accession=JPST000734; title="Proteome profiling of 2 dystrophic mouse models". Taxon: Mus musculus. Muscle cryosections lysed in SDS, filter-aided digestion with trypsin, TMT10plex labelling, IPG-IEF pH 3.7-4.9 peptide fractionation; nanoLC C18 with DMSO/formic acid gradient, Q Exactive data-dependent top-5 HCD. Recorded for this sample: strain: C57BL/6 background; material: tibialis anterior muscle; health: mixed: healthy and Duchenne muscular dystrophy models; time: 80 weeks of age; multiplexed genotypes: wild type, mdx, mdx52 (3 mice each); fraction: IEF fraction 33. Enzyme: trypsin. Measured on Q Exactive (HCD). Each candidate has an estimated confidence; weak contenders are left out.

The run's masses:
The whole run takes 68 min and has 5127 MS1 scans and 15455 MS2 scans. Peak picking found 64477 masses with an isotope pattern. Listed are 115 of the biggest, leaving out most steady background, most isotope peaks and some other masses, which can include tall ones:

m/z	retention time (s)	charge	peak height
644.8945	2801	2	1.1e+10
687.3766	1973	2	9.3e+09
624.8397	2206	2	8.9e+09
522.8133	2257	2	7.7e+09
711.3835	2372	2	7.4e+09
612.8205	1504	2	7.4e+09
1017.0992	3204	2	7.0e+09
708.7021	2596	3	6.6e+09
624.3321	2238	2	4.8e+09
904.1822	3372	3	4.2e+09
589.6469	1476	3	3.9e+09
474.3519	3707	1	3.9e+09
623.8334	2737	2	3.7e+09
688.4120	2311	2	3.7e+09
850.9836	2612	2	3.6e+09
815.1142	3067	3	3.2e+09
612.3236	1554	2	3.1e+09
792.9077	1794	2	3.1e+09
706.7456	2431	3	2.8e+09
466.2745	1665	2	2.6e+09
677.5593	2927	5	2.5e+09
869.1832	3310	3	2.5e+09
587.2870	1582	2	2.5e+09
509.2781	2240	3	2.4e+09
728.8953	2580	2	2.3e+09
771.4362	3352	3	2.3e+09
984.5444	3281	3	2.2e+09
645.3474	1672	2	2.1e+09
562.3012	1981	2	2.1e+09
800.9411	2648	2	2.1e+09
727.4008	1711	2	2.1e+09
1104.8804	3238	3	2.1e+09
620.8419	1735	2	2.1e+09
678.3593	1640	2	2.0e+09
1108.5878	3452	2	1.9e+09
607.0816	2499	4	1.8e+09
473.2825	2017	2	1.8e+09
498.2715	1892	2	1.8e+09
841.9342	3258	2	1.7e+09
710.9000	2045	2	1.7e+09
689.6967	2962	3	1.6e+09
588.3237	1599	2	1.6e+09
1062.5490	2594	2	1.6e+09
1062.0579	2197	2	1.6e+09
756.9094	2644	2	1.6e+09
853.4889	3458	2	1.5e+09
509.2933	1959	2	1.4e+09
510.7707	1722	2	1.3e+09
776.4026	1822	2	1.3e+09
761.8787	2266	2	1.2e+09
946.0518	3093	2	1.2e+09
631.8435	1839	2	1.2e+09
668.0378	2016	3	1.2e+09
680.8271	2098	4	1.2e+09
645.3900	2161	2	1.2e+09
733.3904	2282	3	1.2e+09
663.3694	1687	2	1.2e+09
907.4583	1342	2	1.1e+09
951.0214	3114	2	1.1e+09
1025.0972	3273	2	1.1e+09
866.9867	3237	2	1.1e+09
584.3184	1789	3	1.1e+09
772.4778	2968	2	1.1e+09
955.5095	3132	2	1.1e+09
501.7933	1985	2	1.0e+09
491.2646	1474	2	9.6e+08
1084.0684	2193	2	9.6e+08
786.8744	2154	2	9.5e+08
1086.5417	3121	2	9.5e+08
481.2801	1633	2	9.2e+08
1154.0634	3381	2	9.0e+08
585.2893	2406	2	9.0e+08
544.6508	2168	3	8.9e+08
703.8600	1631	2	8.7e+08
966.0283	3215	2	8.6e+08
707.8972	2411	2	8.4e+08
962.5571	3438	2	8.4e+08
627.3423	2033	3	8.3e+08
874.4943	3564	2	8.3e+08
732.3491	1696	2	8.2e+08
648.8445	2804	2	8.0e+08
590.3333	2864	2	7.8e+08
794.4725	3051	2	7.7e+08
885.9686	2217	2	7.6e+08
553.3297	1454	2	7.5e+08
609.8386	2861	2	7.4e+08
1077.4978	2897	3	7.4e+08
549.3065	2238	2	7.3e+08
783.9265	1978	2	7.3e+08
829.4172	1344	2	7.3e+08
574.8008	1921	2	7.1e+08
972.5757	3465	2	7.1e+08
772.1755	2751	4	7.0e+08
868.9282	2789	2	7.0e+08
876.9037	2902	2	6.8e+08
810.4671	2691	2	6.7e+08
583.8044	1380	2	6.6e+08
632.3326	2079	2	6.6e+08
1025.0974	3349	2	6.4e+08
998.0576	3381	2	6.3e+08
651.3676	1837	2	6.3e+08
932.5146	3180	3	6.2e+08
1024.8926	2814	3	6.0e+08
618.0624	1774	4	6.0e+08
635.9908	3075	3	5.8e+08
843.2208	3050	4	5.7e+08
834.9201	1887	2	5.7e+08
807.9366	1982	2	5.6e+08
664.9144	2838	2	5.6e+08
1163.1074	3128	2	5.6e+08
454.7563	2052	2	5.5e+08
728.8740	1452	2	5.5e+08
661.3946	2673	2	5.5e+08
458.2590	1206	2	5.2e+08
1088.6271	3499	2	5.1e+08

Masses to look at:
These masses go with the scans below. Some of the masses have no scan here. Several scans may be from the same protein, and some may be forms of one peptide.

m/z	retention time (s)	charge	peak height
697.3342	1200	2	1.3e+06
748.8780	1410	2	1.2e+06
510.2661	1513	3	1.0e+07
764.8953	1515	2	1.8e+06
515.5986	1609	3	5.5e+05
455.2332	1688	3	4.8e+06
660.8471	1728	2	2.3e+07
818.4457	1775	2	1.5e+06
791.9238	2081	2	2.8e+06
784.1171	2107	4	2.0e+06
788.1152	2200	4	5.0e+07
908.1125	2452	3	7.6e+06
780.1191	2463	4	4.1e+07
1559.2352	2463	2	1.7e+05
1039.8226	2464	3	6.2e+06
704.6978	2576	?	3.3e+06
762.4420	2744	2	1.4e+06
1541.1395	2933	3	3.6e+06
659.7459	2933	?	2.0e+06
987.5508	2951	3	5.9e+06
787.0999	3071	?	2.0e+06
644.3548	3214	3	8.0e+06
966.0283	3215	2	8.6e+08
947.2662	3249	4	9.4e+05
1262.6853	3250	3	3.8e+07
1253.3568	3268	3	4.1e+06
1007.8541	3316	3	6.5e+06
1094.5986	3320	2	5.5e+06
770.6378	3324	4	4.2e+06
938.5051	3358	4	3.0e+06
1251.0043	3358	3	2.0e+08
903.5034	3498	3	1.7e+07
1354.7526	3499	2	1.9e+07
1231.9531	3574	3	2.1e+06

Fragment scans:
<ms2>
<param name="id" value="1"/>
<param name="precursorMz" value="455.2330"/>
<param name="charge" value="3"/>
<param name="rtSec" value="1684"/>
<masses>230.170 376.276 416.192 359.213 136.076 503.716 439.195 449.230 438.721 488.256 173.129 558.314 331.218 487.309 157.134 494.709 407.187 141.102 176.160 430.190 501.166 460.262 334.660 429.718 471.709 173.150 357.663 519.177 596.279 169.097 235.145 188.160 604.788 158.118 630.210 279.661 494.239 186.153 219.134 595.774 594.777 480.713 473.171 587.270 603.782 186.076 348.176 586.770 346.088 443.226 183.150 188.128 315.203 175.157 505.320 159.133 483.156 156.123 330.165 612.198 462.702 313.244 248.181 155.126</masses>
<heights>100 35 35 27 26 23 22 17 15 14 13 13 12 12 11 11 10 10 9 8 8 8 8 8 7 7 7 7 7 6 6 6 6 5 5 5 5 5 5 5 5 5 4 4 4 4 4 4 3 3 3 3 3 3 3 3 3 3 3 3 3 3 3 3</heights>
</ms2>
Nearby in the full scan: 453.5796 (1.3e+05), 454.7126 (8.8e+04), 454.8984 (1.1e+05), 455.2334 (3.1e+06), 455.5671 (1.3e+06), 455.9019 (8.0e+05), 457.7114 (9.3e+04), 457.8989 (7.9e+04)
Ranking:
* (+229.16)-EEAVYEK(+229.16) + a calcium ion in place of two protons (+37.947 Da) (site open) 45%
* (+229.16)-EEPDC(+57.02)QK(+229.16) 35%
Different peptides fit this precursor.
What each peak is under the best match:
230.17  intact tag
376.28  y1
359.21  b1
136.08  immonium Y
449.23  p-H2O+++
438.72  y5++
488.26  b2
331.22  a1
501.17  internal AVYE(+37.95)
460.26  a2
429.72  y5-H2O++
494.24  y6-H2O++

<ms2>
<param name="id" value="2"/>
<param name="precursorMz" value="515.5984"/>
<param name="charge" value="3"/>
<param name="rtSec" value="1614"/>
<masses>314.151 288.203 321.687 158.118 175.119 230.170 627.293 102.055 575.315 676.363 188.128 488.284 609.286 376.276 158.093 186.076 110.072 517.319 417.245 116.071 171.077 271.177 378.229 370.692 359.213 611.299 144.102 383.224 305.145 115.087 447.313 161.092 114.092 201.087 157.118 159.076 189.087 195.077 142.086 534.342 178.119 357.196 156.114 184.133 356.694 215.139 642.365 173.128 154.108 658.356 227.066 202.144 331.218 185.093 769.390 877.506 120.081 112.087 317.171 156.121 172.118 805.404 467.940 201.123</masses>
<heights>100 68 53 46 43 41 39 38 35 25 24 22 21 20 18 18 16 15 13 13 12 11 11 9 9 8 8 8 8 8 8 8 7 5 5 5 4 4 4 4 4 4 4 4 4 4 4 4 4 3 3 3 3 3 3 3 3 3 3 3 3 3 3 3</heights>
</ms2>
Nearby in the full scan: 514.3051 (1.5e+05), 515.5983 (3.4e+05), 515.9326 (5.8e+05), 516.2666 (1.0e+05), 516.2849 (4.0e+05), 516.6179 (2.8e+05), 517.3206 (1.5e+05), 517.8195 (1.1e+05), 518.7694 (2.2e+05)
Ranking:
* (+229.16)-H(+15.99)EDLETSAELR 90%
What each peak is:
314.15  b3++
288.20  y2
175.12  y1
230.17  intact tag
627.29  b3
102.06  immonium E
575.32  y5
676.36  y6
488.28  y4
609.29  b3-H2O
158.09  y1-NH3
110.07  immonium H
417.25  y3
171.08  internal TS-H2O
271.18  y2-NH3
370.69  b4++
383.22  b1
305.15  b3-H2O++
161.09  internal TS-CO
201.09  internal AE
159.08  internal SA
189.09  internal TS
658.36  y6-H2O
112.09  immonium R-NH3
805.40  y7

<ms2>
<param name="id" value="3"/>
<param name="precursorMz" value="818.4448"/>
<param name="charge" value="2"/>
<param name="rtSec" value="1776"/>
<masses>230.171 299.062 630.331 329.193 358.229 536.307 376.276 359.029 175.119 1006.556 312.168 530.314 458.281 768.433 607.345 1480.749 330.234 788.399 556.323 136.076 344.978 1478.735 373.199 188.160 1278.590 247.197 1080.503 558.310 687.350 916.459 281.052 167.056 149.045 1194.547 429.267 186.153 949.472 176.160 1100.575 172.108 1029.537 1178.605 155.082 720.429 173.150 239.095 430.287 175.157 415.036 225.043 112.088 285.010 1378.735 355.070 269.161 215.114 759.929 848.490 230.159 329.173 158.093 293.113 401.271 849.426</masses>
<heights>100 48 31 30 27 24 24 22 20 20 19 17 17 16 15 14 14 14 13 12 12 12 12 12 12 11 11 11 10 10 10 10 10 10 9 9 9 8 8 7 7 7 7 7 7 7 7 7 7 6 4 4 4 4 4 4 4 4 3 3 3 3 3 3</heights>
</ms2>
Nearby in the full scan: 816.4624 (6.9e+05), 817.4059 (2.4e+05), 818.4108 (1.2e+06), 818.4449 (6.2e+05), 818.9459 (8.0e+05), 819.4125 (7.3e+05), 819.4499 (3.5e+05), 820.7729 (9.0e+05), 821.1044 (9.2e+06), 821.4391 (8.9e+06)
Ranking:
* (+229.16)-K(+100.02)GDGTQLAC(+57.02)K(+229.16) 90%
What each peak is:
230.17  intact tag
630.33  b3
536.31  y2
376.28  y1
1006.56  y7
458.28  b1
607.35  y3
788.40  b5
687.35  b4
916.46  b6
1100.58  b8
1029.54  b7
1178.61  y9
720.43  y4
430.29  a1
848.49  y5

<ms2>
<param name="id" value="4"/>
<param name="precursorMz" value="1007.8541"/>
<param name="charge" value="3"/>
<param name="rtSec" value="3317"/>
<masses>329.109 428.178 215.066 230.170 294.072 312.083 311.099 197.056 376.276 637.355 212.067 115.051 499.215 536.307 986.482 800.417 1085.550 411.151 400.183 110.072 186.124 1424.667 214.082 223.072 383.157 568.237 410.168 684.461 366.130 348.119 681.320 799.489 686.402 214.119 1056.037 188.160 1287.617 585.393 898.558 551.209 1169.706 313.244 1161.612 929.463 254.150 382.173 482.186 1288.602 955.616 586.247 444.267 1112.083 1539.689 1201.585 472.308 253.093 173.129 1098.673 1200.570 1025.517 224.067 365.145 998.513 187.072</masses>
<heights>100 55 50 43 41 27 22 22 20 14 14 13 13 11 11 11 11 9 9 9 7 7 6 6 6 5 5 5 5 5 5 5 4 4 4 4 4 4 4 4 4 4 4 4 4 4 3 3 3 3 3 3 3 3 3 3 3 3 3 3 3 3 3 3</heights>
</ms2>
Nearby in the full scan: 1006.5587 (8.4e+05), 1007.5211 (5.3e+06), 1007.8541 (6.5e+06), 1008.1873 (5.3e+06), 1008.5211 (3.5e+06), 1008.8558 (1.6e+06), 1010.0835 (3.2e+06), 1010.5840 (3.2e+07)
Ranking:
* (+229.16)-NNVASLVINK(+100.02)VDHSDVGEYTC(+57.02)K(+229.16) at M+1 90%
What each peak is:
230.17  intact tag
376.28  y1
637.36  y3
536.31  y2
986.48  y6
800.42  y4
1085.55  y7
110.07  immonium H
1424.67  y10
1287.62  y9
929.46  y5
1539.69  y11
1200.57  y8

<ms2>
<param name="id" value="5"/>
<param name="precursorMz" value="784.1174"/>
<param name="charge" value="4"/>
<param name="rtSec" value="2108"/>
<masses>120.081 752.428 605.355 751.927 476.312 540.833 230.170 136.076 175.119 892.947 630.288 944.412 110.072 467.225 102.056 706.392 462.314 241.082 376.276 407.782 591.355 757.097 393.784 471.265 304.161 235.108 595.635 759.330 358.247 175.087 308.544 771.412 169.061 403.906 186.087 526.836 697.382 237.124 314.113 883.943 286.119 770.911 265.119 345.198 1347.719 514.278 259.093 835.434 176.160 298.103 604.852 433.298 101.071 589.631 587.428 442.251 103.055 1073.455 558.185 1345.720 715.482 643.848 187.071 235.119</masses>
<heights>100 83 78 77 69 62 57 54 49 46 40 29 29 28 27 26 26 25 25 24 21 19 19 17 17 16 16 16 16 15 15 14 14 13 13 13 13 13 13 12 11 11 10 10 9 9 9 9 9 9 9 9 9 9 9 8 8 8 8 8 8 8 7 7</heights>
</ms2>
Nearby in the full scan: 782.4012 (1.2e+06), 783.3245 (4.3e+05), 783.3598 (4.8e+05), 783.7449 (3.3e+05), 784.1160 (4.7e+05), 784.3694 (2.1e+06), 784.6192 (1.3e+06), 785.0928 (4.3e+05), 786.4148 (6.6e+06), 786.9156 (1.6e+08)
Ranking:
* (+229.16)-K(+229.16)QVHEEW(+15.99)EEDFEEGQEYYER 90%
What each peak is:
120.08  immonium F
605.36  b6++
476.31  b4++
540.83  b5++
230.17  intact tag
136.08  immonium Y
175.12  y1
892.95  b10++
630.29  y4
944.41  y7
110.07  immonium H
467.23  y3
102.06  immonium E
706.39  b7++
241.08  internal EE-H2O
407.78  b3++
471.27  b7+++
304.16  y2
595.64  b10+++
759.33  y5
358.25  b2++
771.41  b8++ isotope
169.06  internal EG-H2O
403.91  b6+++
186.09  internal GQ
697.38  b7-H2O++
883.94  b10-H2O++
770.91  b8++
514.28  b8+++
259.09  internal EE
835.43  b9++
101.07  immonium Q
587.43  b1
1073.46  y8
715.48  b2
187.07  internal EG

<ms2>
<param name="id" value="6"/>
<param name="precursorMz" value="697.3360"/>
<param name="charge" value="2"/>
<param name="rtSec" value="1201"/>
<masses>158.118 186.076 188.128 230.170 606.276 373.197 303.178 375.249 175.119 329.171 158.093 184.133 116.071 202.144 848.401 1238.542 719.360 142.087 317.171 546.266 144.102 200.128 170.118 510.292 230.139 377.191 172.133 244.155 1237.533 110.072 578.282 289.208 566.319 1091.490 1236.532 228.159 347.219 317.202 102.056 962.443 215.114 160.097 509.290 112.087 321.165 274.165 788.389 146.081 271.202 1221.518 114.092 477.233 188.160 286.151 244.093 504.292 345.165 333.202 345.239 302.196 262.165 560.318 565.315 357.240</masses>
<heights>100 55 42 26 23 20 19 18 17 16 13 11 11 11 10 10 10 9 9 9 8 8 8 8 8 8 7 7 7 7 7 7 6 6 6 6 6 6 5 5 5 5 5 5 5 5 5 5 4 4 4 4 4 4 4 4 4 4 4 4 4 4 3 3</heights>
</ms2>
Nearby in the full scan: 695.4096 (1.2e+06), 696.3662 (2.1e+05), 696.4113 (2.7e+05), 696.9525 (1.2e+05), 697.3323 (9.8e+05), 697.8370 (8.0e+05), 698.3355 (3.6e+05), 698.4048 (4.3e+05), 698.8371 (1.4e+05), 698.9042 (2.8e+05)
Ranking:
* (+229.16)-SC(+57.02)EIENEAGR 99%
What each peak is:
230.17  intact tag
606.28  b3
303.18  y3
175.12  y1
158.09  y1-NH3
848.40  b5
719.36  b4
546.27  y5
578.28  a3
289.21  a1
1091.49  b7
317.20  b1
102.06  immonium E
962.44  b6
215.11  y2-NH3
112.09  immonium R-NH3
788.39  y7
477.23  b2
286.15  y3-NH3

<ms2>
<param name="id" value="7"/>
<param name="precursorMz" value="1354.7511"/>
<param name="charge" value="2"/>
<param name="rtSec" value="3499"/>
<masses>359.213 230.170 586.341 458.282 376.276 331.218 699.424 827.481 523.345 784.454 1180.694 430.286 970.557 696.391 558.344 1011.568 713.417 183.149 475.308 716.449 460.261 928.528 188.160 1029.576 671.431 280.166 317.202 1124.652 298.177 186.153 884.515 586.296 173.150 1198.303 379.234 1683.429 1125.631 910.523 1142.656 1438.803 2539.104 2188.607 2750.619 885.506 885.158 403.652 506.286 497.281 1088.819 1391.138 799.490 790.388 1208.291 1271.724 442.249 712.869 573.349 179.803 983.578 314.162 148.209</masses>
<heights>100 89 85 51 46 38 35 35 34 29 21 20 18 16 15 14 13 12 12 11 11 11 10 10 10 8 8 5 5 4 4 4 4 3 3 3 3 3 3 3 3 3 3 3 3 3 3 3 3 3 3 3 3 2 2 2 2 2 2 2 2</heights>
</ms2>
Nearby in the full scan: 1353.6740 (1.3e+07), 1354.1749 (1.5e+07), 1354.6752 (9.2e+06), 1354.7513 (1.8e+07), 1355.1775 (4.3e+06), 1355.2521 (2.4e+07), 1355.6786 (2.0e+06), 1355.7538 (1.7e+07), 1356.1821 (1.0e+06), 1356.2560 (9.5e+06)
Ranking:
* (+229.16)-EVQLQTTIEGAEPISVAW(+3.99)FK(+229.16) 90%
What each peak is:
359.21  b1
230.17  intact tag
586.34  b3
458.28  b2
376.28  y1
331.22  a1
699.42  b4
827.48  b5
523.35  y2
784.45  y4
1180.69  y8
430.29  a2
970.56  y6
696.39  y3-NH3
558.34  a3
1011.57  b7-H2O
713.42  y3
928.53  b6
1029.58  b7
671.43  a4
280.17  internal PIS-H2O
1124.65  b8-H2O
298.18  internal PIS
1125.63  b8-NH3
910.52  b6-H2O
1142.66  b8
799.49  a5

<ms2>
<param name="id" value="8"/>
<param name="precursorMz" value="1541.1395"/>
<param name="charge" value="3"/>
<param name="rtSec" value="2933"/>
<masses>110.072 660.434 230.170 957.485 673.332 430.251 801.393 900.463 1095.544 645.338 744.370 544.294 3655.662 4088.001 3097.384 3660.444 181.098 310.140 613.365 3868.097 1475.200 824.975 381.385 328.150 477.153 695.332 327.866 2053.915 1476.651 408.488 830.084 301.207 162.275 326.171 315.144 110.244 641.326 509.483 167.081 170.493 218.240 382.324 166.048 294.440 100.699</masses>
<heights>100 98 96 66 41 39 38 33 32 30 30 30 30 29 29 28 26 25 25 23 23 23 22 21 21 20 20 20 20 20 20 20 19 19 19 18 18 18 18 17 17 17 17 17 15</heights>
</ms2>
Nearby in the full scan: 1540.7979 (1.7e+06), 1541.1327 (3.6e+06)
Ranking:
* (+229.16)-AENEAGVGHPSEPTEILSIEDPTSPPSPPLDLHVTDAGRK(+229.16) at M+3 90%
What each peak is:
110.07  immonium H
660.43  y4
230.17  intact tag
957.49  b8
673.33  b4
430.25  b2
801.39  b6
900.46  b7
645.34  a4
744.37  b5
544.29  b3
310.14  internal EPT-H2O
613.37  y9++
328.15  internal EPT
695.33  b12-H2O++
301.21  b1
326.17  internal PLD

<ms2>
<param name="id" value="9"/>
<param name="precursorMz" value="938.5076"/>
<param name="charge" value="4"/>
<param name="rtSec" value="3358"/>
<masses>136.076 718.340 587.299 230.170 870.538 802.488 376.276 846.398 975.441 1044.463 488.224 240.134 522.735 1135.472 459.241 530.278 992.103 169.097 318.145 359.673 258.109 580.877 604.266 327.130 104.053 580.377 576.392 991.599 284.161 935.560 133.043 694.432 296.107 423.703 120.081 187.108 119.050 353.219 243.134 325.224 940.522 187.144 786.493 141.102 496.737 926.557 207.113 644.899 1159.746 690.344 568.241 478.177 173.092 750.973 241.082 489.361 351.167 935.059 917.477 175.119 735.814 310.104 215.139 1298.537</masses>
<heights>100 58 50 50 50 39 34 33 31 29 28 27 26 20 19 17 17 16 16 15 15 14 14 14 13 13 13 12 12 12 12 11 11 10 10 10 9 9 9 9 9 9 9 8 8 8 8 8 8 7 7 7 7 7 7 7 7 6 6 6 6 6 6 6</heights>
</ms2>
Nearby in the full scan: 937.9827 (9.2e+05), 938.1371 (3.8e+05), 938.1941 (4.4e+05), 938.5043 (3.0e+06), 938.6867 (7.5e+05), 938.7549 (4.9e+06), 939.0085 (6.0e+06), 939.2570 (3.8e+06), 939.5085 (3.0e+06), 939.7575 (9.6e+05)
Ranking:
* (+229.16)-NDAGMQEC(+57.02)YATLSVLEPAAIVEK(+229.16)PESIK(+229.16) 99%
What each peak is:
136.08  immonium Y
718.34  b5
587.30  b4
230.17  intact tag
870.54  y12++
802.49  y5
376.28  y1
846.40  b6
975.44  b7
240.13  internal PAA
1135.47  b8
459.24  b2
530.28  b3
992.10  y14++ isotope
169.10  internal PA
258.11  internal QE
580.88  y6++ isotope
104.05  immonium M
580.38  y6++
576.39  y3
991.60  y14++
935.56  y13++ isotope
133.04  immonium C(cam)
694.43  y8++
187.11  internal SV
353.22  y4++
243.13  internal LE
187.14  internal TL-CO
786.49  y10++
141.10  internal PA-CO
644.90  y7++
1159.75  y6
690.34  a5
173.09  internal AT
750.97  y9++
489.36  y2
935.06  y13++
215.14  internal TL
1298.54  b9

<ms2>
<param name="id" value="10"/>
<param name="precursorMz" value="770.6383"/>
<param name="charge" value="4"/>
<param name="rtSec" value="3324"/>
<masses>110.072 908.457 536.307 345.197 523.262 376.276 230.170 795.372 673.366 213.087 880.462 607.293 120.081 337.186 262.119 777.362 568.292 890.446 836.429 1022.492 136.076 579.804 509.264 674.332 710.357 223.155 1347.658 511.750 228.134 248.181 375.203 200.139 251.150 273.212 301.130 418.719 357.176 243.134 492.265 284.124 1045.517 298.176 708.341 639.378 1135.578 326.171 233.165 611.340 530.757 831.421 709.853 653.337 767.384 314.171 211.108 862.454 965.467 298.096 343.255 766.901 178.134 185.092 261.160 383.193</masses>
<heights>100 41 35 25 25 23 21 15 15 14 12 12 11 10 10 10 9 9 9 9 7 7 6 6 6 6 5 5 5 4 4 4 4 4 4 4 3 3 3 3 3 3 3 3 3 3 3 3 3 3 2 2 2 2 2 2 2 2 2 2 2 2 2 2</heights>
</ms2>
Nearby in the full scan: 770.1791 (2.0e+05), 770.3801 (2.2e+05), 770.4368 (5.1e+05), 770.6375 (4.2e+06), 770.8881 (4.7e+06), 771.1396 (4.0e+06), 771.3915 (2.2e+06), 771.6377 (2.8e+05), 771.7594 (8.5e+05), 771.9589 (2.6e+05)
Ranking:
* (+229.16)-N(+0.98)FDTSLHIFNLEAPDIGEYHC(+57.02)K(+229.16) 99%
What each peak is:
110.07  immonium H
908.46  b6
536.31  y2
345.20  b1
523.26  b7++
376.28  y1
230.17  intact tag
795.37  b5
673.37  y3
213.09  internal PD
880.46  a6
607.29  b3
120.08  immonium F
337.19  y3++
262.12  internal FN
777.36  b5-H2O
568.29  y7++
890.45  b6-H2O
836.43  y4
1022.49  y6
136.08  immonium Y
579.80  b8++
674.33  y9++
710.36  b10++
223.16  internal LH-CO
1347.66  y9
511.75  y6++
228.13  internal NL
375.20  internal IFN
200.14  internal NL-CO
251.15  internal LH
301.13  internal YH
418.72  y4++
357.18  internal NLE
243.13  internal LE
492.27  b2
284.12  internal APD
1045.52  b7
708.34  b4
1135.58  y7
326.17  internal PDI
233.17  internal IF-CO
831.42  b12++
709.85  y10++
653.34  b9++
314.17  internal LEA
965.47  y5
298.10  internal HC(+57.02)
766.90  b11++
185.09  internal PD-CO
261.16  internal IF
383.19  internal PDIG

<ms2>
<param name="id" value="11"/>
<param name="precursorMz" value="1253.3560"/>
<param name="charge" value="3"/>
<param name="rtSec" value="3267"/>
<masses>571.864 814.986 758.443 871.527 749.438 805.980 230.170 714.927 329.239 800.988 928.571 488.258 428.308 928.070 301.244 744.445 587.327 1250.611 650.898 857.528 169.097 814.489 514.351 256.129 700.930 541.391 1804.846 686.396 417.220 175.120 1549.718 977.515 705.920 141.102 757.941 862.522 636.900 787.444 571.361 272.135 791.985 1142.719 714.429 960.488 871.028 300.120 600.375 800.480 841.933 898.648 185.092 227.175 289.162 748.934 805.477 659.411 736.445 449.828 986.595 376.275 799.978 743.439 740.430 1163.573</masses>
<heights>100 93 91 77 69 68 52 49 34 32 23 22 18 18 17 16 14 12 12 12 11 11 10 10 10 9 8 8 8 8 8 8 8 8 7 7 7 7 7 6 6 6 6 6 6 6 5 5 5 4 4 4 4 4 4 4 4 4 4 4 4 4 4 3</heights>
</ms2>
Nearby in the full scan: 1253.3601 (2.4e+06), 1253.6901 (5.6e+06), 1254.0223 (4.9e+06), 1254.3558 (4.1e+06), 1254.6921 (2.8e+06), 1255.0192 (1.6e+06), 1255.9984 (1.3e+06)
Ranking:
* (+229.16)-VVIK(+229.16)EDGTQSLIIVPASPSDSGEW(+3.99)TVVAQNR 90%
What each peak is:
571.86  b6++
814.99  b11++
758.44  b10++
871.53  b12++
749.44  b10-H2O++
805.98  b11-H2O++
230.17  intact tag
714.93  b9++
329.24  b1
928.57  b13++ isotope
488.26  y4
428.31  b2
928.07  b13++
301.24  a1
587.33  y5
1250.61  y11
650.90  b8++
169.10  internal PA
514.35  b5++
256.13  internal PAS
541.39  b3
1804.85  y17
686.40  y6
417.22  y3
175.12  y1
1549.72  y14
977.52  y8
705.92  b9-H2O++
141.10  internal PA-CO
862.52  b12-H2O++
787.44  y7
272.14  y2-NH3
1142.72  b6
960.49  y8-NH3
300.12  internal PSD
600.38  b7++
898.65  b4
185.09  internal SP
227.18  internal LI
289.16  y2
449.83  b4++
1163.57  y10

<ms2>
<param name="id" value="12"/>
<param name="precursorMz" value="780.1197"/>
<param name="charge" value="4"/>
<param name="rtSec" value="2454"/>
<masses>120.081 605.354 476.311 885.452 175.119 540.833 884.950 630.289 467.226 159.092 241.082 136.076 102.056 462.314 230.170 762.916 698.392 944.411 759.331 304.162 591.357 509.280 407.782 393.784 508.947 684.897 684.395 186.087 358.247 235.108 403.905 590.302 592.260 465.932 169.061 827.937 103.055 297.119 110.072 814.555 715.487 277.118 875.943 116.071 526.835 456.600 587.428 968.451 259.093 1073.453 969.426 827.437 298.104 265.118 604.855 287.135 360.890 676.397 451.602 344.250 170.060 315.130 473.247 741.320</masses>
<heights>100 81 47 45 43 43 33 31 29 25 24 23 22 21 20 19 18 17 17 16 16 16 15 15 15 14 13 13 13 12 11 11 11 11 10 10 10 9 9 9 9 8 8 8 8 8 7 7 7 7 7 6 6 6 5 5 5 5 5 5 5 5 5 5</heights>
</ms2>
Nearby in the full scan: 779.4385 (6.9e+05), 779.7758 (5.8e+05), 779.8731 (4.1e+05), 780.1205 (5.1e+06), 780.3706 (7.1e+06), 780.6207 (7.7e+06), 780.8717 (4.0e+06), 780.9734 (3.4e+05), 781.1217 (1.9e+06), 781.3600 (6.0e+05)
Against scan 5, this peptide measures about 15.99 Da lighter. Recurring here: scan 5's b6+++, y1, y2, y3, y4, y5, y7 and y8. Moved by the same mass, divided by the ion's charge: scan 5's b7++ to 698.39, b7+++ to 465.93, b8++ to 762.92, b8+++ to 508.95, b9++ to 827.44.
Ranking:
* (+229.16)-K(+229.16)QVHEEWEEDFEEGQEYYER 99%
What each peak is:
120.08  immonium F
605.35  b6++
476.31  b4++
885.45  b10++ isotope
175.12  y1
540.83  b5++
884.95  b10++
630.29  y4
467.23  y3
159.09  immonium W
241.08  internal EE-H2O
136.08  immonium Y
102.06  immonium E
230.17  intact tag
762.92  b8++
698.39  b7++
944.41  y7
759.33  y5
304.16  y2
509.28  b8+++ isotope
407.78  b3++
508.95  b8+++
186.09  internal GQ
358.25  b2++
403.91  b6+++
590.30  b10+++
465.93  b7+++
827.94  b9++ isotope
297.12  internal EGQ-H2O
110.07  immonium H
814.56  b3
715.49  b2
277.12  internal FE
875.94  b10-H2O++
587.43  b1
259.09  internal EE
1073.45  y8
827.44  b9++
287.14  y2-NH3
360.89  b5+++
315.13  internal EGQ
741.32  y5-H2O

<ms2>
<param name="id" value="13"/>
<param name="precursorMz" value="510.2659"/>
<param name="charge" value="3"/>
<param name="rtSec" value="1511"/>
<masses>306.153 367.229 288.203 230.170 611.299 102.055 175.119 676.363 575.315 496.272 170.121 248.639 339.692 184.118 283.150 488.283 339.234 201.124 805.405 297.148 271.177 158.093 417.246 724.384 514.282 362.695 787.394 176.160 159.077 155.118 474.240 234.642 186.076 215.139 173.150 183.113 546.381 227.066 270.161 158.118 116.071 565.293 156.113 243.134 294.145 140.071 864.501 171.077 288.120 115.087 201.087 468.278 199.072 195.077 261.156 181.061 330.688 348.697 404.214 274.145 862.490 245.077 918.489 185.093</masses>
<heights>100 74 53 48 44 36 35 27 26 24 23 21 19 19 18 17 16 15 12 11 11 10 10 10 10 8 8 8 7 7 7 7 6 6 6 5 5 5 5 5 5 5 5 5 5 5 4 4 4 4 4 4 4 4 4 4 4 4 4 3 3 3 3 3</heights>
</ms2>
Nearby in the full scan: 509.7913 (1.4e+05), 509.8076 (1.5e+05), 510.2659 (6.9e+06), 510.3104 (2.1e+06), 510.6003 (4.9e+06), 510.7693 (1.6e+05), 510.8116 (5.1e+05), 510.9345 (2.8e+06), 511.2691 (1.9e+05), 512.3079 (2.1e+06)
Compared with scan 2, this peptide measures about 16.00 Da lighter. Shared peaks include that scan's y1, y2, y3, y4, y5, y6 and y7. Shifted by that mass, divided by the ion's charge: that scan's b1 to 367.23, b3 to 611.30, b3++ to 306.15, b4++ to 362.70.
Ranking:
* (+229.16)-HEDLETSAELR 99%
What each peak is:
306.15  b3++
367.23  b1
288.20  y2
230.17  intact tag
611.30  b3
102.06  immonium E
175.12  y1
676.36  y6
575.32  y5
496.27  b2
248.64  b2++
184.12  b1++
488.28  y4
339.23  a1
805.41  y7
297.15  b3-H2O++
271.18  y2-NH3
158.09  y1-NH3
417.25  y3
724.38  b4
362.70  b4++
787.39  y7-H2O
159.08  internal SA
215.14  internal LE-CO
227.07  internal ED-H2O
243.13  internal LE
288.12  internal SAE
201.09  internal AE
468.28  a2
245.08  internal ED
918.49  y8

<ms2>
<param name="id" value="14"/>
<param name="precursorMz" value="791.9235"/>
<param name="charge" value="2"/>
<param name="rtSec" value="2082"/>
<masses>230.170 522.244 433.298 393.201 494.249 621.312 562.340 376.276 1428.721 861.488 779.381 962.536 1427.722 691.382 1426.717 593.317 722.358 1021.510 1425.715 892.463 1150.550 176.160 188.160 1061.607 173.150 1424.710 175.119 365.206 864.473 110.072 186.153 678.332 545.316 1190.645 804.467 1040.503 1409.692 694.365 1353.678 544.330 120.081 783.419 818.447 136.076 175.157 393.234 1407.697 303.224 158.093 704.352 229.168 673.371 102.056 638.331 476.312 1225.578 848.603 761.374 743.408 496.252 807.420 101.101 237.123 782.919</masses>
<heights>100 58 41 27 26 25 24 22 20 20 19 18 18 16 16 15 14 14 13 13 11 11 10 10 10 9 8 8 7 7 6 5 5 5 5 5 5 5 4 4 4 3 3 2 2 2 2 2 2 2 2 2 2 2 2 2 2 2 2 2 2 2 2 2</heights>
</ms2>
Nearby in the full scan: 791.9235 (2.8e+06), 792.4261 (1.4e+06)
Ranking:
* (+229.16)-M(+31.99)EVTGLEEGK(+229.16) 90%
What each peak is:
230.17  intact tag
522.24  b2
433.30  y2
393.20  b1
494.25  a2
621.31  b3
562.34  y3
376.28  y1
861.49  y6
779.38  b5
962.54  y7
691.38  y4
593.32  a3
722.36  b4
1021.51  b7
892.46  b6
1150.55  b8
1061.61  y8
365.21  a1
864.47  a6
545.32  y3-NH3
1190.65  y9
804.47  y5
694.37  a4
544.33  y3-H2O
783.42  p-H2O++ isotope
704.35  b4-H2O
673.37  y4-H2O
102.06  immonium E
761.37  b5-H2O
782.92  p-H2O++

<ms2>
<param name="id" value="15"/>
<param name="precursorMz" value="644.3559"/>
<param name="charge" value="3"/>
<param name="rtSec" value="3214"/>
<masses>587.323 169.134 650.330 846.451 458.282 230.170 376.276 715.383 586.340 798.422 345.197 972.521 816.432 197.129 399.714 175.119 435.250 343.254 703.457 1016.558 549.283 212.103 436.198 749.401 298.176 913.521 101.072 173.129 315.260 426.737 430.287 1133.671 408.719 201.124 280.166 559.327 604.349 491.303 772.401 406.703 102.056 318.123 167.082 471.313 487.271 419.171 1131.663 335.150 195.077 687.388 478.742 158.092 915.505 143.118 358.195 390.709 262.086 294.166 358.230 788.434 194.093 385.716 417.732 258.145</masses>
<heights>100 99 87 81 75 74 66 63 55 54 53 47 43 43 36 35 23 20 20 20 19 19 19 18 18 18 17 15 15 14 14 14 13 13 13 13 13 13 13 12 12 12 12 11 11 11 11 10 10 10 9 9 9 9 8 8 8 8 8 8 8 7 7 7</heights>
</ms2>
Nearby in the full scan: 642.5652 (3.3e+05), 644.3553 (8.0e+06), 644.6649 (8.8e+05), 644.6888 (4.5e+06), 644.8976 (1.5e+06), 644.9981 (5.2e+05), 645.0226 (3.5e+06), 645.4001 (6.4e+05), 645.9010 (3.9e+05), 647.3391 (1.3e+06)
Ranking:
* (+229.16)-DIEQTVGLPVTLTC(+57.02)R 99%
What each peak is:
587.32  b3
169.13  internal PV-CO
650.33  y5
846.45  y7
458.28  b2
230.17  intact tag
715.38  b4
798.42  b5-H2O
345.20  b1
972.52  b7
816.43  b5
197.13  internal PV
175.12  y1
1016.56  y9
549.28  y4
436.20  y3
749.40  y6
298.18  internal PVT
101.07  immonium Q
173.13  internal TV-CO
430.29  a2
201.12  internal TV
280.17  internal PVT-H2O
559.33  a3
102.06  immonium E
318.12  y2-NH3
419.17  y3-NH3
335.15  y2
687.39  a4
158.09  y1-NH3
915.51  b6
262.09  internal TC(+57.02)
788.43  a5
258.15  internal TVG

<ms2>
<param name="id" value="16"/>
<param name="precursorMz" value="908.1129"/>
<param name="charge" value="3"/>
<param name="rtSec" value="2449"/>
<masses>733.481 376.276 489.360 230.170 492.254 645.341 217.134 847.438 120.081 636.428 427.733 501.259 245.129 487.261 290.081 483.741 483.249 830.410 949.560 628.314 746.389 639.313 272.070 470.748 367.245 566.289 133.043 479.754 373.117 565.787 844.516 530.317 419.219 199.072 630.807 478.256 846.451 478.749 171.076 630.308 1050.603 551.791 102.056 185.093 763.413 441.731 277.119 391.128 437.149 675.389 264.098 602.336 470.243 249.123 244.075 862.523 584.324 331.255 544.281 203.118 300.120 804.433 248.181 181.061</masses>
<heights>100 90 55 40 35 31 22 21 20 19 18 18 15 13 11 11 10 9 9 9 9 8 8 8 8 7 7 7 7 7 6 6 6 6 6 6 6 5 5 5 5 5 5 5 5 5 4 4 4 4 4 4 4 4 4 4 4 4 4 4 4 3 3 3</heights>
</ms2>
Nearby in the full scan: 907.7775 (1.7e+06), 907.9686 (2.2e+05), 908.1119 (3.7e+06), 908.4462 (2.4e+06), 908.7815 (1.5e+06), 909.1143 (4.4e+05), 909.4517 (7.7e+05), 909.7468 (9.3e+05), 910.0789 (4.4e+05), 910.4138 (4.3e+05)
Ranking:
* (+229.16)-EK(+100.02)DTMATFEC(+57.02)ETSEPFIK(+229.16) at M+1 40%
What each peak is:
733.48  y4
376.28  y1
489.36  y2
230.17  intact tag
217.13  internal PF-CO
120.08  immonium F
636.43  y3
245.13  internal PF
290.08  internal EC(+57.02)
949.56  y6
272.07  internal EC(+57.02)-H2O
367.25  y4++
133.04  immonium C(cam)
373.12  internal C(+57.02)ET-H2O
844.52  y5-H2O
1050.60  y7
102.06  immonium E
277.12  internal FE
391.13  internal C(+57.02)ET
437.15  internal FEC(+57.02)
249.12  internal TF
862.52  y5

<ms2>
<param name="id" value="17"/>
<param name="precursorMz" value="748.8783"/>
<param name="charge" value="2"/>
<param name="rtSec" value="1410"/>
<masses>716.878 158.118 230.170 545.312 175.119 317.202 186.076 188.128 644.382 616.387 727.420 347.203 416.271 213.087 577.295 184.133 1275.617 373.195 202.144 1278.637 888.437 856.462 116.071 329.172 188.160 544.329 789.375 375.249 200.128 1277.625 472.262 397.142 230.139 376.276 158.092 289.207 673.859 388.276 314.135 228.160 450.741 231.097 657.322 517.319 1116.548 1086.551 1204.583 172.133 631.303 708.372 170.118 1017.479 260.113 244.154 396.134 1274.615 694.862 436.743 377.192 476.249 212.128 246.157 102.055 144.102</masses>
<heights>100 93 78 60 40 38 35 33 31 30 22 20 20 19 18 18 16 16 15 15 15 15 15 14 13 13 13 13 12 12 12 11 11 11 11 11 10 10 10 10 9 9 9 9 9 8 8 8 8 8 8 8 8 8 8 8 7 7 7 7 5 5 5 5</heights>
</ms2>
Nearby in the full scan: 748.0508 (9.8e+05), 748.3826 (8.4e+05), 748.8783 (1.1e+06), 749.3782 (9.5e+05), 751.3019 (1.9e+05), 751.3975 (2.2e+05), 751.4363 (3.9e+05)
Ranking:
* (+229.16)-SVEVM(+15.99)ETETAR 99%
What each peak is:
716.88  p-CH4SO++
230.17  intact tag
545.31  b3
175.12  y1
317.20  b1
644.38  b4
616.39  a4
727.42  b5-CH4SO
347.20  y3
416.27  b2
577.30  y5
888.44  y8-CH4SO
856.46  b6-CH4SO
789.38  y7-CH4SO
158.09  y1-NH3
289.21  a1
388.28  a2
517.32  a3
1116.55  y10-CH4SO
1086.55  b8-CH4SO
1017.48  y9-CH4SO
476.25  y4
246.16  y2
102.06  immonium E

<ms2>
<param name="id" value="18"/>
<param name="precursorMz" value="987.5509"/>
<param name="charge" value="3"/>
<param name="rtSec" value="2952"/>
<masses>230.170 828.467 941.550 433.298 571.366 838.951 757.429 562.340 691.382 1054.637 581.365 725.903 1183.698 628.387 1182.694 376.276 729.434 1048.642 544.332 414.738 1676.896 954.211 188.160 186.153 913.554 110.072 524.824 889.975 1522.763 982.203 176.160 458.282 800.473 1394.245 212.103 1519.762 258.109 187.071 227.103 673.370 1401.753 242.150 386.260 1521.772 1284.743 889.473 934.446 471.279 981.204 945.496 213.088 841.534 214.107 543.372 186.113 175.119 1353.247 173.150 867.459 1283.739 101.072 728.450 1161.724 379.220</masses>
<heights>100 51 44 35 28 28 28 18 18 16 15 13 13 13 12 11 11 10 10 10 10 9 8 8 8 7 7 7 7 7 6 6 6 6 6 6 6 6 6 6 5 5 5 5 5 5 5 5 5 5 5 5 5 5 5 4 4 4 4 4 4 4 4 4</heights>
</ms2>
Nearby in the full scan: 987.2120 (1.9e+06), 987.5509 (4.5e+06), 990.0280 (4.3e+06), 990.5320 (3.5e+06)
Ranking:
* (+229.16)-LK(+100.02)GEALLQTPEC(+57.02)EIK(+229.16)EEGK(+229.16) at M+1 90%
What each peak is:
230.17  intact tag
828.47  b5
941.55  b6
433.30  y2
571.37  b2
838.95  y10++
757.43  b4
562.34  y3
691.38  y4
1054.64  b7
581.37  y6++
725.90  y8++
1183.70  b8 isotope
628.39  b3
1182.69  b8
376.28  y1
729.43  a4
1048.64  y5
544.33  y3-H2O
414.74  b5++
1676.90  y10
913.55  a6
524.82  y5++
889.98  y11++ isotope
800.47  a5
258.11  internal GEA
187.07  internal GE
227.10  internal PE
673.37  y4-H2O
242.15  internal LQ
1284.74  b9 isotope
889.47  y11++
471.28  b6++
981.20  p-H2O+++
543.37  a2
1283.74  b9
101.07  immonium Q
1161.72  y6
379.22  b4++

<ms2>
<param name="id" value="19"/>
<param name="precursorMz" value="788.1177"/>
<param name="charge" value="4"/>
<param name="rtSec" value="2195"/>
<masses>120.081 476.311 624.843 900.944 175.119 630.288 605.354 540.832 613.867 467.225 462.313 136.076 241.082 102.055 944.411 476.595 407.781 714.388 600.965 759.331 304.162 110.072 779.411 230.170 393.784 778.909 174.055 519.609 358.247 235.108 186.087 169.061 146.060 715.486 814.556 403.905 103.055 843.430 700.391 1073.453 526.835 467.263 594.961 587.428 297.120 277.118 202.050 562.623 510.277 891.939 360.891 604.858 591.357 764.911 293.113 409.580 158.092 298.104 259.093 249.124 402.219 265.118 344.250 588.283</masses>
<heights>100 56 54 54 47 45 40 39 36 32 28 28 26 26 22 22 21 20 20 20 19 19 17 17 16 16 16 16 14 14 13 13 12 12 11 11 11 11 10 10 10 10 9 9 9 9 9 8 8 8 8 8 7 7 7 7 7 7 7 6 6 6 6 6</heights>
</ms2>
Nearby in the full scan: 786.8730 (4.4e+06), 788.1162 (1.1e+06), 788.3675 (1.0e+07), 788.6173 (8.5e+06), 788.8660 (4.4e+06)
Against scan 12, the neutral mass is about 31.99 Da heavier. The peaks in common include that scan's b6+++, y1, y2, y3, y4, y5, y7 and y8. Shifted by that mass, divided by the ion's charge: that scan's b7++ to 714.39, b7+++ to 476.60, b8++ to 778.91, b8+++ to 519.61, b9++ to 843.43.
Ranking:
* (+229.16)-K(+229.16)QVHEEW(+31.99)EEDFEEGQEYYER 90%
What each peak is:
120.08  immonium F
476.31  b4++
900.94  b10++
175.12  y1
630.29  y4
605.35  b6++
540.83  b5++
467.23  y3
136.08  immonium Y
241.08  internal EE-H2O
102.06  immonium E
944.41  y7
476.60  b7+++
407.78  b3++
714.39  b7++
600.97  b10+++
759.33  y5
304.16  y2
110.07  immonium H
779.41  b8++ isotope
230.17  intact tag
778.91  b8++
519.61  b8+++
358.25  b2++
186.09  internal GQ
715.49  b2
814.56  b3
403.91  b6+++
843.43  b9++
1073.45  y8
587.43  b1
277.12  internal FE
562.62  b9+++
891.94  b10-H2O++
360.89  b5+++
293.11  internal EY
158.09  y1-NH3
259.09  internal EE
249.12  internal FE-CO
265.12  internal EY-CO

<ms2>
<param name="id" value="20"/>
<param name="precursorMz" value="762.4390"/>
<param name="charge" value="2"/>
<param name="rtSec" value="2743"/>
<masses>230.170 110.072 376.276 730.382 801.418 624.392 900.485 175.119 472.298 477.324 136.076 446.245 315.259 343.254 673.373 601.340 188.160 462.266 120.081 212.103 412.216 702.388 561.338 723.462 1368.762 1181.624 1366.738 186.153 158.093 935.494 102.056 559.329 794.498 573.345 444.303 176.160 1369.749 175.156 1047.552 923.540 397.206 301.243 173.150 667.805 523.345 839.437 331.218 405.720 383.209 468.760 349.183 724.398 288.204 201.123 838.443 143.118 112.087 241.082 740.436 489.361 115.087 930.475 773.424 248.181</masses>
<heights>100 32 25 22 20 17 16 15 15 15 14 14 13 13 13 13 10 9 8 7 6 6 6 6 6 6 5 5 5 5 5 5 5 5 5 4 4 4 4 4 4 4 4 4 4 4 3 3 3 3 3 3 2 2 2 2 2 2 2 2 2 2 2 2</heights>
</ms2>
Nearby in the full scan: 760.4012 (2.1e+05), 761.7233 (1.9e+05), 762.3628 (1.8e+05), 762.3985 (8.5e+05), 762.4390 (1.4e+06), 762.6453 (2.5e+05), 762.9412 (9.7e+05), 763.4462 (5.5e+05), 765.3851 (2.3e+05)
Ranking:
* (+229.16)-LEEEAVFTK(+229.16) 99%
What each peak is:
230.17  intact tag
376.28  y1
730.38  b4
801.42  b5
624.39  y3
900.49  b6
472.30  b2
477.32  y2
315.26  a1
343.25  b1
601.34  b3
120.08  immonium F
702.39  a4
723.46  y4
1181.62  y8
102.06  immonium E
794.50  y5
573.35  a3
444.30  a2
1047.55  b7
923.54  y6
773.42  a5

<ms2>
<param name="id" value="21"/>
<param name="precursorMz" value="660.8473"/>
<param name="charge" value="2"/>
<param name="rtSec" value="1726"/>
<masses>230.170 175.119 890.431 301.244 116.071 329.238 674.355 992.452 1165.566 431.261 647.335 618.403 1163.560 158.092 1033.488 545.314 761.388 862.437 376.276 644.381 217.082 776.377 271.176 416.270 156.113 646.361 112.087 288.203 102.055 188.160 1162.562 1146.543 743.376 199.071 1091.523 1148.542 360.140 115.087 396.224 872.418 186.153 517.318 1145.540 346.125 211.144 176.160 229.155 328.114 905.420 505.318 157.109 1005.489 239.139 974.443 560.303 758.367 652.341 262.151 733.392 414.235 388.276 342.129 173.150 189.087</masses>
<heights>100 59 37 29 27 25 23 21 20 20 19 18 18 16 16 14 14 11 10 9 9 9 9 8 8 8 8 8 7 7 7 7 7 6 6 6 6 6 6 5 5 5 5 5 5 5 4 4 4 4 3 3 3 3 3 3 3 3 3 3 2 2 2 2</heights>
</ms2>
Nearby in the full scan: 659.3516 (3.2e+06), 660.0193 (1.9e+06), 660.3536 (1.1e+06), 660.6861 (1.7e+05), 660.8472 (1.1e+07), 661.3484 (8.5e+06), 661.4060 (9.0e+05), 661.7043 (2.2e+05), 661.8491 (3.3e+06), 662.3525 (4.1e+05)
Ranking:
* (+229.16)-VSEESEE(+14.02)LR 90%
What each peak is:
230.17  intact tag
175.12  y1
890.43  b6
301.24  a1
329.24  b1
674.36  b4
992.45  y8
431.26  y3
647.34  y5
158.09  y1-NH3
1033.49  b7
545.31  b3
761.39  b5
862.44  a6
217.08  internal SE
776.38  y6
271.18  y2-NH3
416.27  b2
646.36  a4
112.09  immonium R-NH3
288.20  y2
102.06  immonium E
743.38  b5-H2O
199.07  internal SE-H2O
360.14  internal SEE(+14.02)
872.42  b6-H2O
517.32  a3
346.13  internal SEE
328.11  internal SEE-H2O
905.42  y7
157.11  y1-H2O
1005.49  a7
974.44  y8-H2O
560.30  y4
758.37  y6-H2O
733.39  a5
414.24  y3-NH3
388.28  a2
342.13  internal SEE(+14.02)-H2O
189.09  internal SE-CO

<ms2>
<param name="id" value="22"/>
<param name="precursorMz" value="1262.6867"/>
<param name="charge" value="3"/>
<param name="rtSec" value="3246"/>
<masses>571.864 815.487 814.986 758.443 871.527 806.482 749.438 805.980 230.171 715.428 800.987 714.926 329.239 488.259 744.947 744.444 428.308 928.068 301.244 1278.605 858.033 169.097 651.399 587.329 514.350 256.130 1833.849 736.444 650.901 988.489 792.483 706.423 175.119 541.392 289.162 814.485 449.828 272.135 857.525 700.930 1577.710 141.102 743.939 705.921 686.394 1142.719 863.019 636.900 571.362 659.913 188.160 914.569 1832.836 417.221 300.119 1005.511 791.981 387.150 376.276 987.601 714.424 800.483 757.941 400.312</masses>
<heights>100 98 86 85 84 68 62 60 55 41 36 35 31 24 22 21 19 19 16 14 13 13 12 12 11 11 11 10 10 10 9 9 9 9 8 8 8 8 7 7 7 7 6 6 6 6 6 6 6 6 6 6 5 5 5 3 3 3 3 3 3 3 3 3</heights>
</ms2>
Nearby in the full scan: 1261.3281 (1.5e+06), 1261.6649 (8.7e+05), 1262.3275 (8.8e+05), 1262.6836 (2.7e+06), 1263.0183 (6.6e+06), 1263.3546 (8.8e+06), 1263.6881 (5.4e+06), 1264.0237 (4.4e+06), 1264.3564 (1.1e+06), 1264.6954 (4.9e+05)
Compared with scan 11, the neutral mass is about 27.99 Da heavier. Recurring here: that scan's b12++, b13++, y1, y2, y3, y4, y5 and y6. Shifted by that mass: scan 11's y8 to 1005.51, y11 to 1278.61, y14 to 1577.71, y17 to 1832.84.
Ranking:
* (+229.16)-VVIK(+229.16)EDGTQSLIIVPASPSDSGEW(+31.99)TVVAQNR 85%
What each peak is:
571.86  b6++
815.49  b11++ isotope
814.99  b11++
758.44  b10++
871.53  b12++
806.48  b11-H2O++ isotope
749.44  b10-H2O++
805.98  b11-H2O++
230.17  intact tag
715.43  b9++ isotope
714.93  b9++
329.24  b1
488.26  y4
428.31  b2
928.07  b13++
301.24  a1
1278.61  y11
169.10  internal PA
651.40  b8++ isotope
587.33  y5
514.35  b5++
256.13  internal PAS
1833.85  y17 isotope
650.90  b8++
988.49  y8-NH3
706.42  b9-H2O++ isotope
175.12  y1
541.39  b3
289.16  y2
449.83  b4++
272.14  y2-NH3
1577.71  y14
141.10  internal PA-CO
705.92  b9-H2O++
686.39  y6
1142.72  b6
863.02  b12-NH3++
1832.84  y17
417.22  y3
300.12  internal PSD
1005.51  y8
387.15  internal SPSD
400.31  a2

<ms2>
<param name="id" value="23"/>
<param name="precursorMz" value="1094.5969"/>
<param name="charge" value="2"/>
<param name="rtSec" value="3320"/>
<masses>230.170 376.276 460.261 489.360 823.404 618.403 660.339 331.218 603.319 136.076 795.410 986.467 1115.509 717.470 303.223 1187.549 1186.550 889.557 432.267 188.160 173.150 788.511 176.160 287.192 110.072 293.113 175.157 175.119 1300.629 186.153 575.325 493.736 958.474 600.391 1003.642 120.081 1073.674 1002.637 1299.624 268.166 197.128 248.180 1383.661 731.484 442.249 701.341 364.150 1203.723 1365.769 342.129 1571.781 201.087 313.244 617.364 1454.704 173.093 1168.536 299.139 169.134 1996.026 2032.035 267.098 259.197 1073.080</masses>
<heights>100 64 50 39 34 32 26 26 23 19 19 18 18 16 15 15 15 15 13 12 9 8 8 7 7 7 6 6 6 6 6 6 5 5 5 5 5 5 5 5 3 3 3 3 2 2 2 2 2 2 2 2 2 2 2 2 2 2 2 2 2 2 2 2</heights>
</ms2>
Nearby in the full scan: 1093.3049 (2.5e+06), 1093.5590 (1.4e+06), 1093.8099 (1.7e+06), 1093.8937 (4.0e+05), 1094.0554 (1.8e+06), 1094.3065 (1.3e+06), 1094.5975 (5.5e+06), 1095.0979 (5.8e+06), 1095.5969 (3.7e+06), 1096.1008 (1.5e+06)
Ranking:
* (+229.16)-TEE(+14.02)GYYEAITAVELK(+229.16) 90%
What each peak is:
230.17  intact tag
376.28  y1
460.26  b2
489.36  y2
823.40  b5
618.40  y3
660.34  b4
331.22  b1
603.32  b3
136.08  immonium Y
795.41  a5
986.47  b6
1115.51  b7
717.47  y4
303.22  a1
1187.55  b8 isotope
1186.55  b8
889.56  y6
432.27  a2
788.51  y5
293.11  internal YE
1300.63  b9 isotope
575.33  a3
958.47  a6
600.39  y3-H2O
1003.64  y7 isotope
1073.67  y8
1002.64  y7
1299.62  b9
442.25  b2-H2O
364.15  internal E(+14.02)GY
201.09  internal E(+14.02)G
173.09  internal TA
1168.54  b8-H2O

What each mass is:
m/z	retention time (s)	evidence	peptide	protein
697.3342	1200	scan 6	(+229.16)-SC(+57.02)EIENEAGR	Ttn
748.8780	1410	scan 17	(+229.16)-SVEVM(+15.99)ETETAR	Ttn
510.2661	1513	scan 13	(+229.16)-HEDLETSAELR	Ttn
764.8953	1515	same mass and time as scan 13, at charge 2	(+229.16)-HEDLETSAELR	Ttn
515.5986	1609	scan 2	(+229.16)-H(+15.99)EDLETSAELR	Ttn
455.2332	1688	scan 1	(+229.16)-EEAVYEK(+229.16) plus a calcium ion in place of two protons (+37.947 Da), site not determined (only a guess)	Ttn, if the peptide is right
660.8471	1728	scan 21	(+229.16)-VSEESEE(+14.02)LR	Ttn
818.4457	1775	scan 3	(+229.16)-K(+100.02)GDGTQLAC(+57.02)K(+229.16)	Ttn
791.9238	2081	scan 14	(+229.16)-M(+31.99)EVTGLEEGK(+229.16)	Ttn
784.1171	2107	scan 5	(+229.16)-K(+229.16)QVHEEW(+15.99)EEDFEEGQEYYER	Ttn
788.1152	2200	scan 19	(+229.16)-K(+229.16)QVHEEW(+31.99)EEDFEEGQEYYER	Ttn
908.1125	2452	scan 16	(+229.16)-EK(+100.02)DTMATFEC(+57.02)ETSEPFIK(+229.16) at M+1 (only a guess)	Ttn, if the peptide is right
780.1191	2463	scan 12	(+229.16)-K(+229.16)QVHEEWEEDFEEGQEYYER	Ttn
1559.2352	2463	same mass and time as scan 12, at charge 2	(+229.16)-K(+229.16)QVHEEWEEDFEEGQEYYER	Ttn
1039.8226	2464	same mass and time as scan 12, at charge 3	(+229.16)-K(+229.16)QVHEEWEEDFEEGQEYYER	Ttn
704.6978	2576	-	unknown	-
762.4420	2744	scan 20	(+229.16)-LEEEAVFTK(+229.16)	Ttn
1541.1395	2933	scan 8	(+229.16)-AENEAGVGHPSEPTEILSIEDPTSPPSPPLDLHVTDAGRK(+229.16) at M+3	Ttn
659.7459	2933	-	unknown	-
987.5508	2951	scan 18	(+229.16)-LK(+100.02)GEALLQTPEC(+57.02)EIK(+229.16)EEGK(+229.16) at M+1	Ttn
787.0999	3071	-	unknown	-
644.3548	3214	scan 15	(+229.16)-DIEQTVGLPVTLTC(+57.02)R	Ttn
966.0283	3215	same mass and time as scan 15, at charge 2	(+229.16)-DIEQTVGLPVTLTC(+57.02)R	Ttn
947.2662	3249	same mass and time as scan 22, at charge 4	(+229.16)-VVIK(+229.16)EDGTQSLIIVPASPSDSGEW(+31.99)TVVAQNR	Ttn
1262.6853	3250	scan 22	(+229.16)-VVIK(+229.16)EDGTQSLIIVPASPSDSGEW(+31.99)TVVAQNR	Ttn
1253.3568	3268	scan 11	(+229.16)-VVIK(+229.16)EDGTQSLIIVPASPSDSGEW(+3.99)TVVAQNR	Ttn
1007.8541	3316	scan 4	(+229.16)-NNVASLVINK(+100.02)VDHSDVGEYTC(+57.02)K(+229.16) at M+1	Ttn
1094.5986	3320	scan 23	(+229.16)-TEE(+14.02)GYYEAITAVELK(+229.16)	Ttn
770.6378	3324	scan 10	(+229.16)-N(+0.98)FDTSLHIFNLEAPDIGEYHC(+57.02)K(+229.16)	Ttn
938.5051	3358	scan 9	(+229.16)-NDAGMQEC(+57.02)YATLSVLEPAAIVEK(+229.16)PESIK(+229.16)	Ttn
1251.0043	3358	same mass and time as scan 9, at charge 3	(+229.16)-NDAGMQEC(+57.02)YATLSVLEPAAIVEK(+229.16)PESIK(+229.16)	Ttn
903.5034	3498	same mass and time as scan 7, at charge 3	(+229.16)-EVQLQTTIEGAEPISVAW(+3.99)FK(+229.16)	Ttn
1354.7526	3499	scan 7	(+229.16)-EVQLQTTIEGAEPISVAW(+3.99)FK(+229.16)	Ttn
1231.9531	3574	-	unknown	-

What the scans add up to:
- Scans 2, 3, 4, 5, 6, 7, 8, 9, 10, 11, 12, 13, 14, 15, 17, 18, 19, 20, 21, 22 and 23: 17 peptides of Titin (Ttn, A2ASS6). These scans cover residues 1511-1541, 1996-2004, 2011-2025, 5201-5210, 6945-6954, 7071-7085, 7398-7419, 7960-7981, 8396-8415, 8457-8484, 9706-9716, 9997-10016, 13904-13914, 13930-13948, 14248-14256, 15435-15444 and 16049-16088 of its 35213 residues. Scans 1 and 16 may belong here too.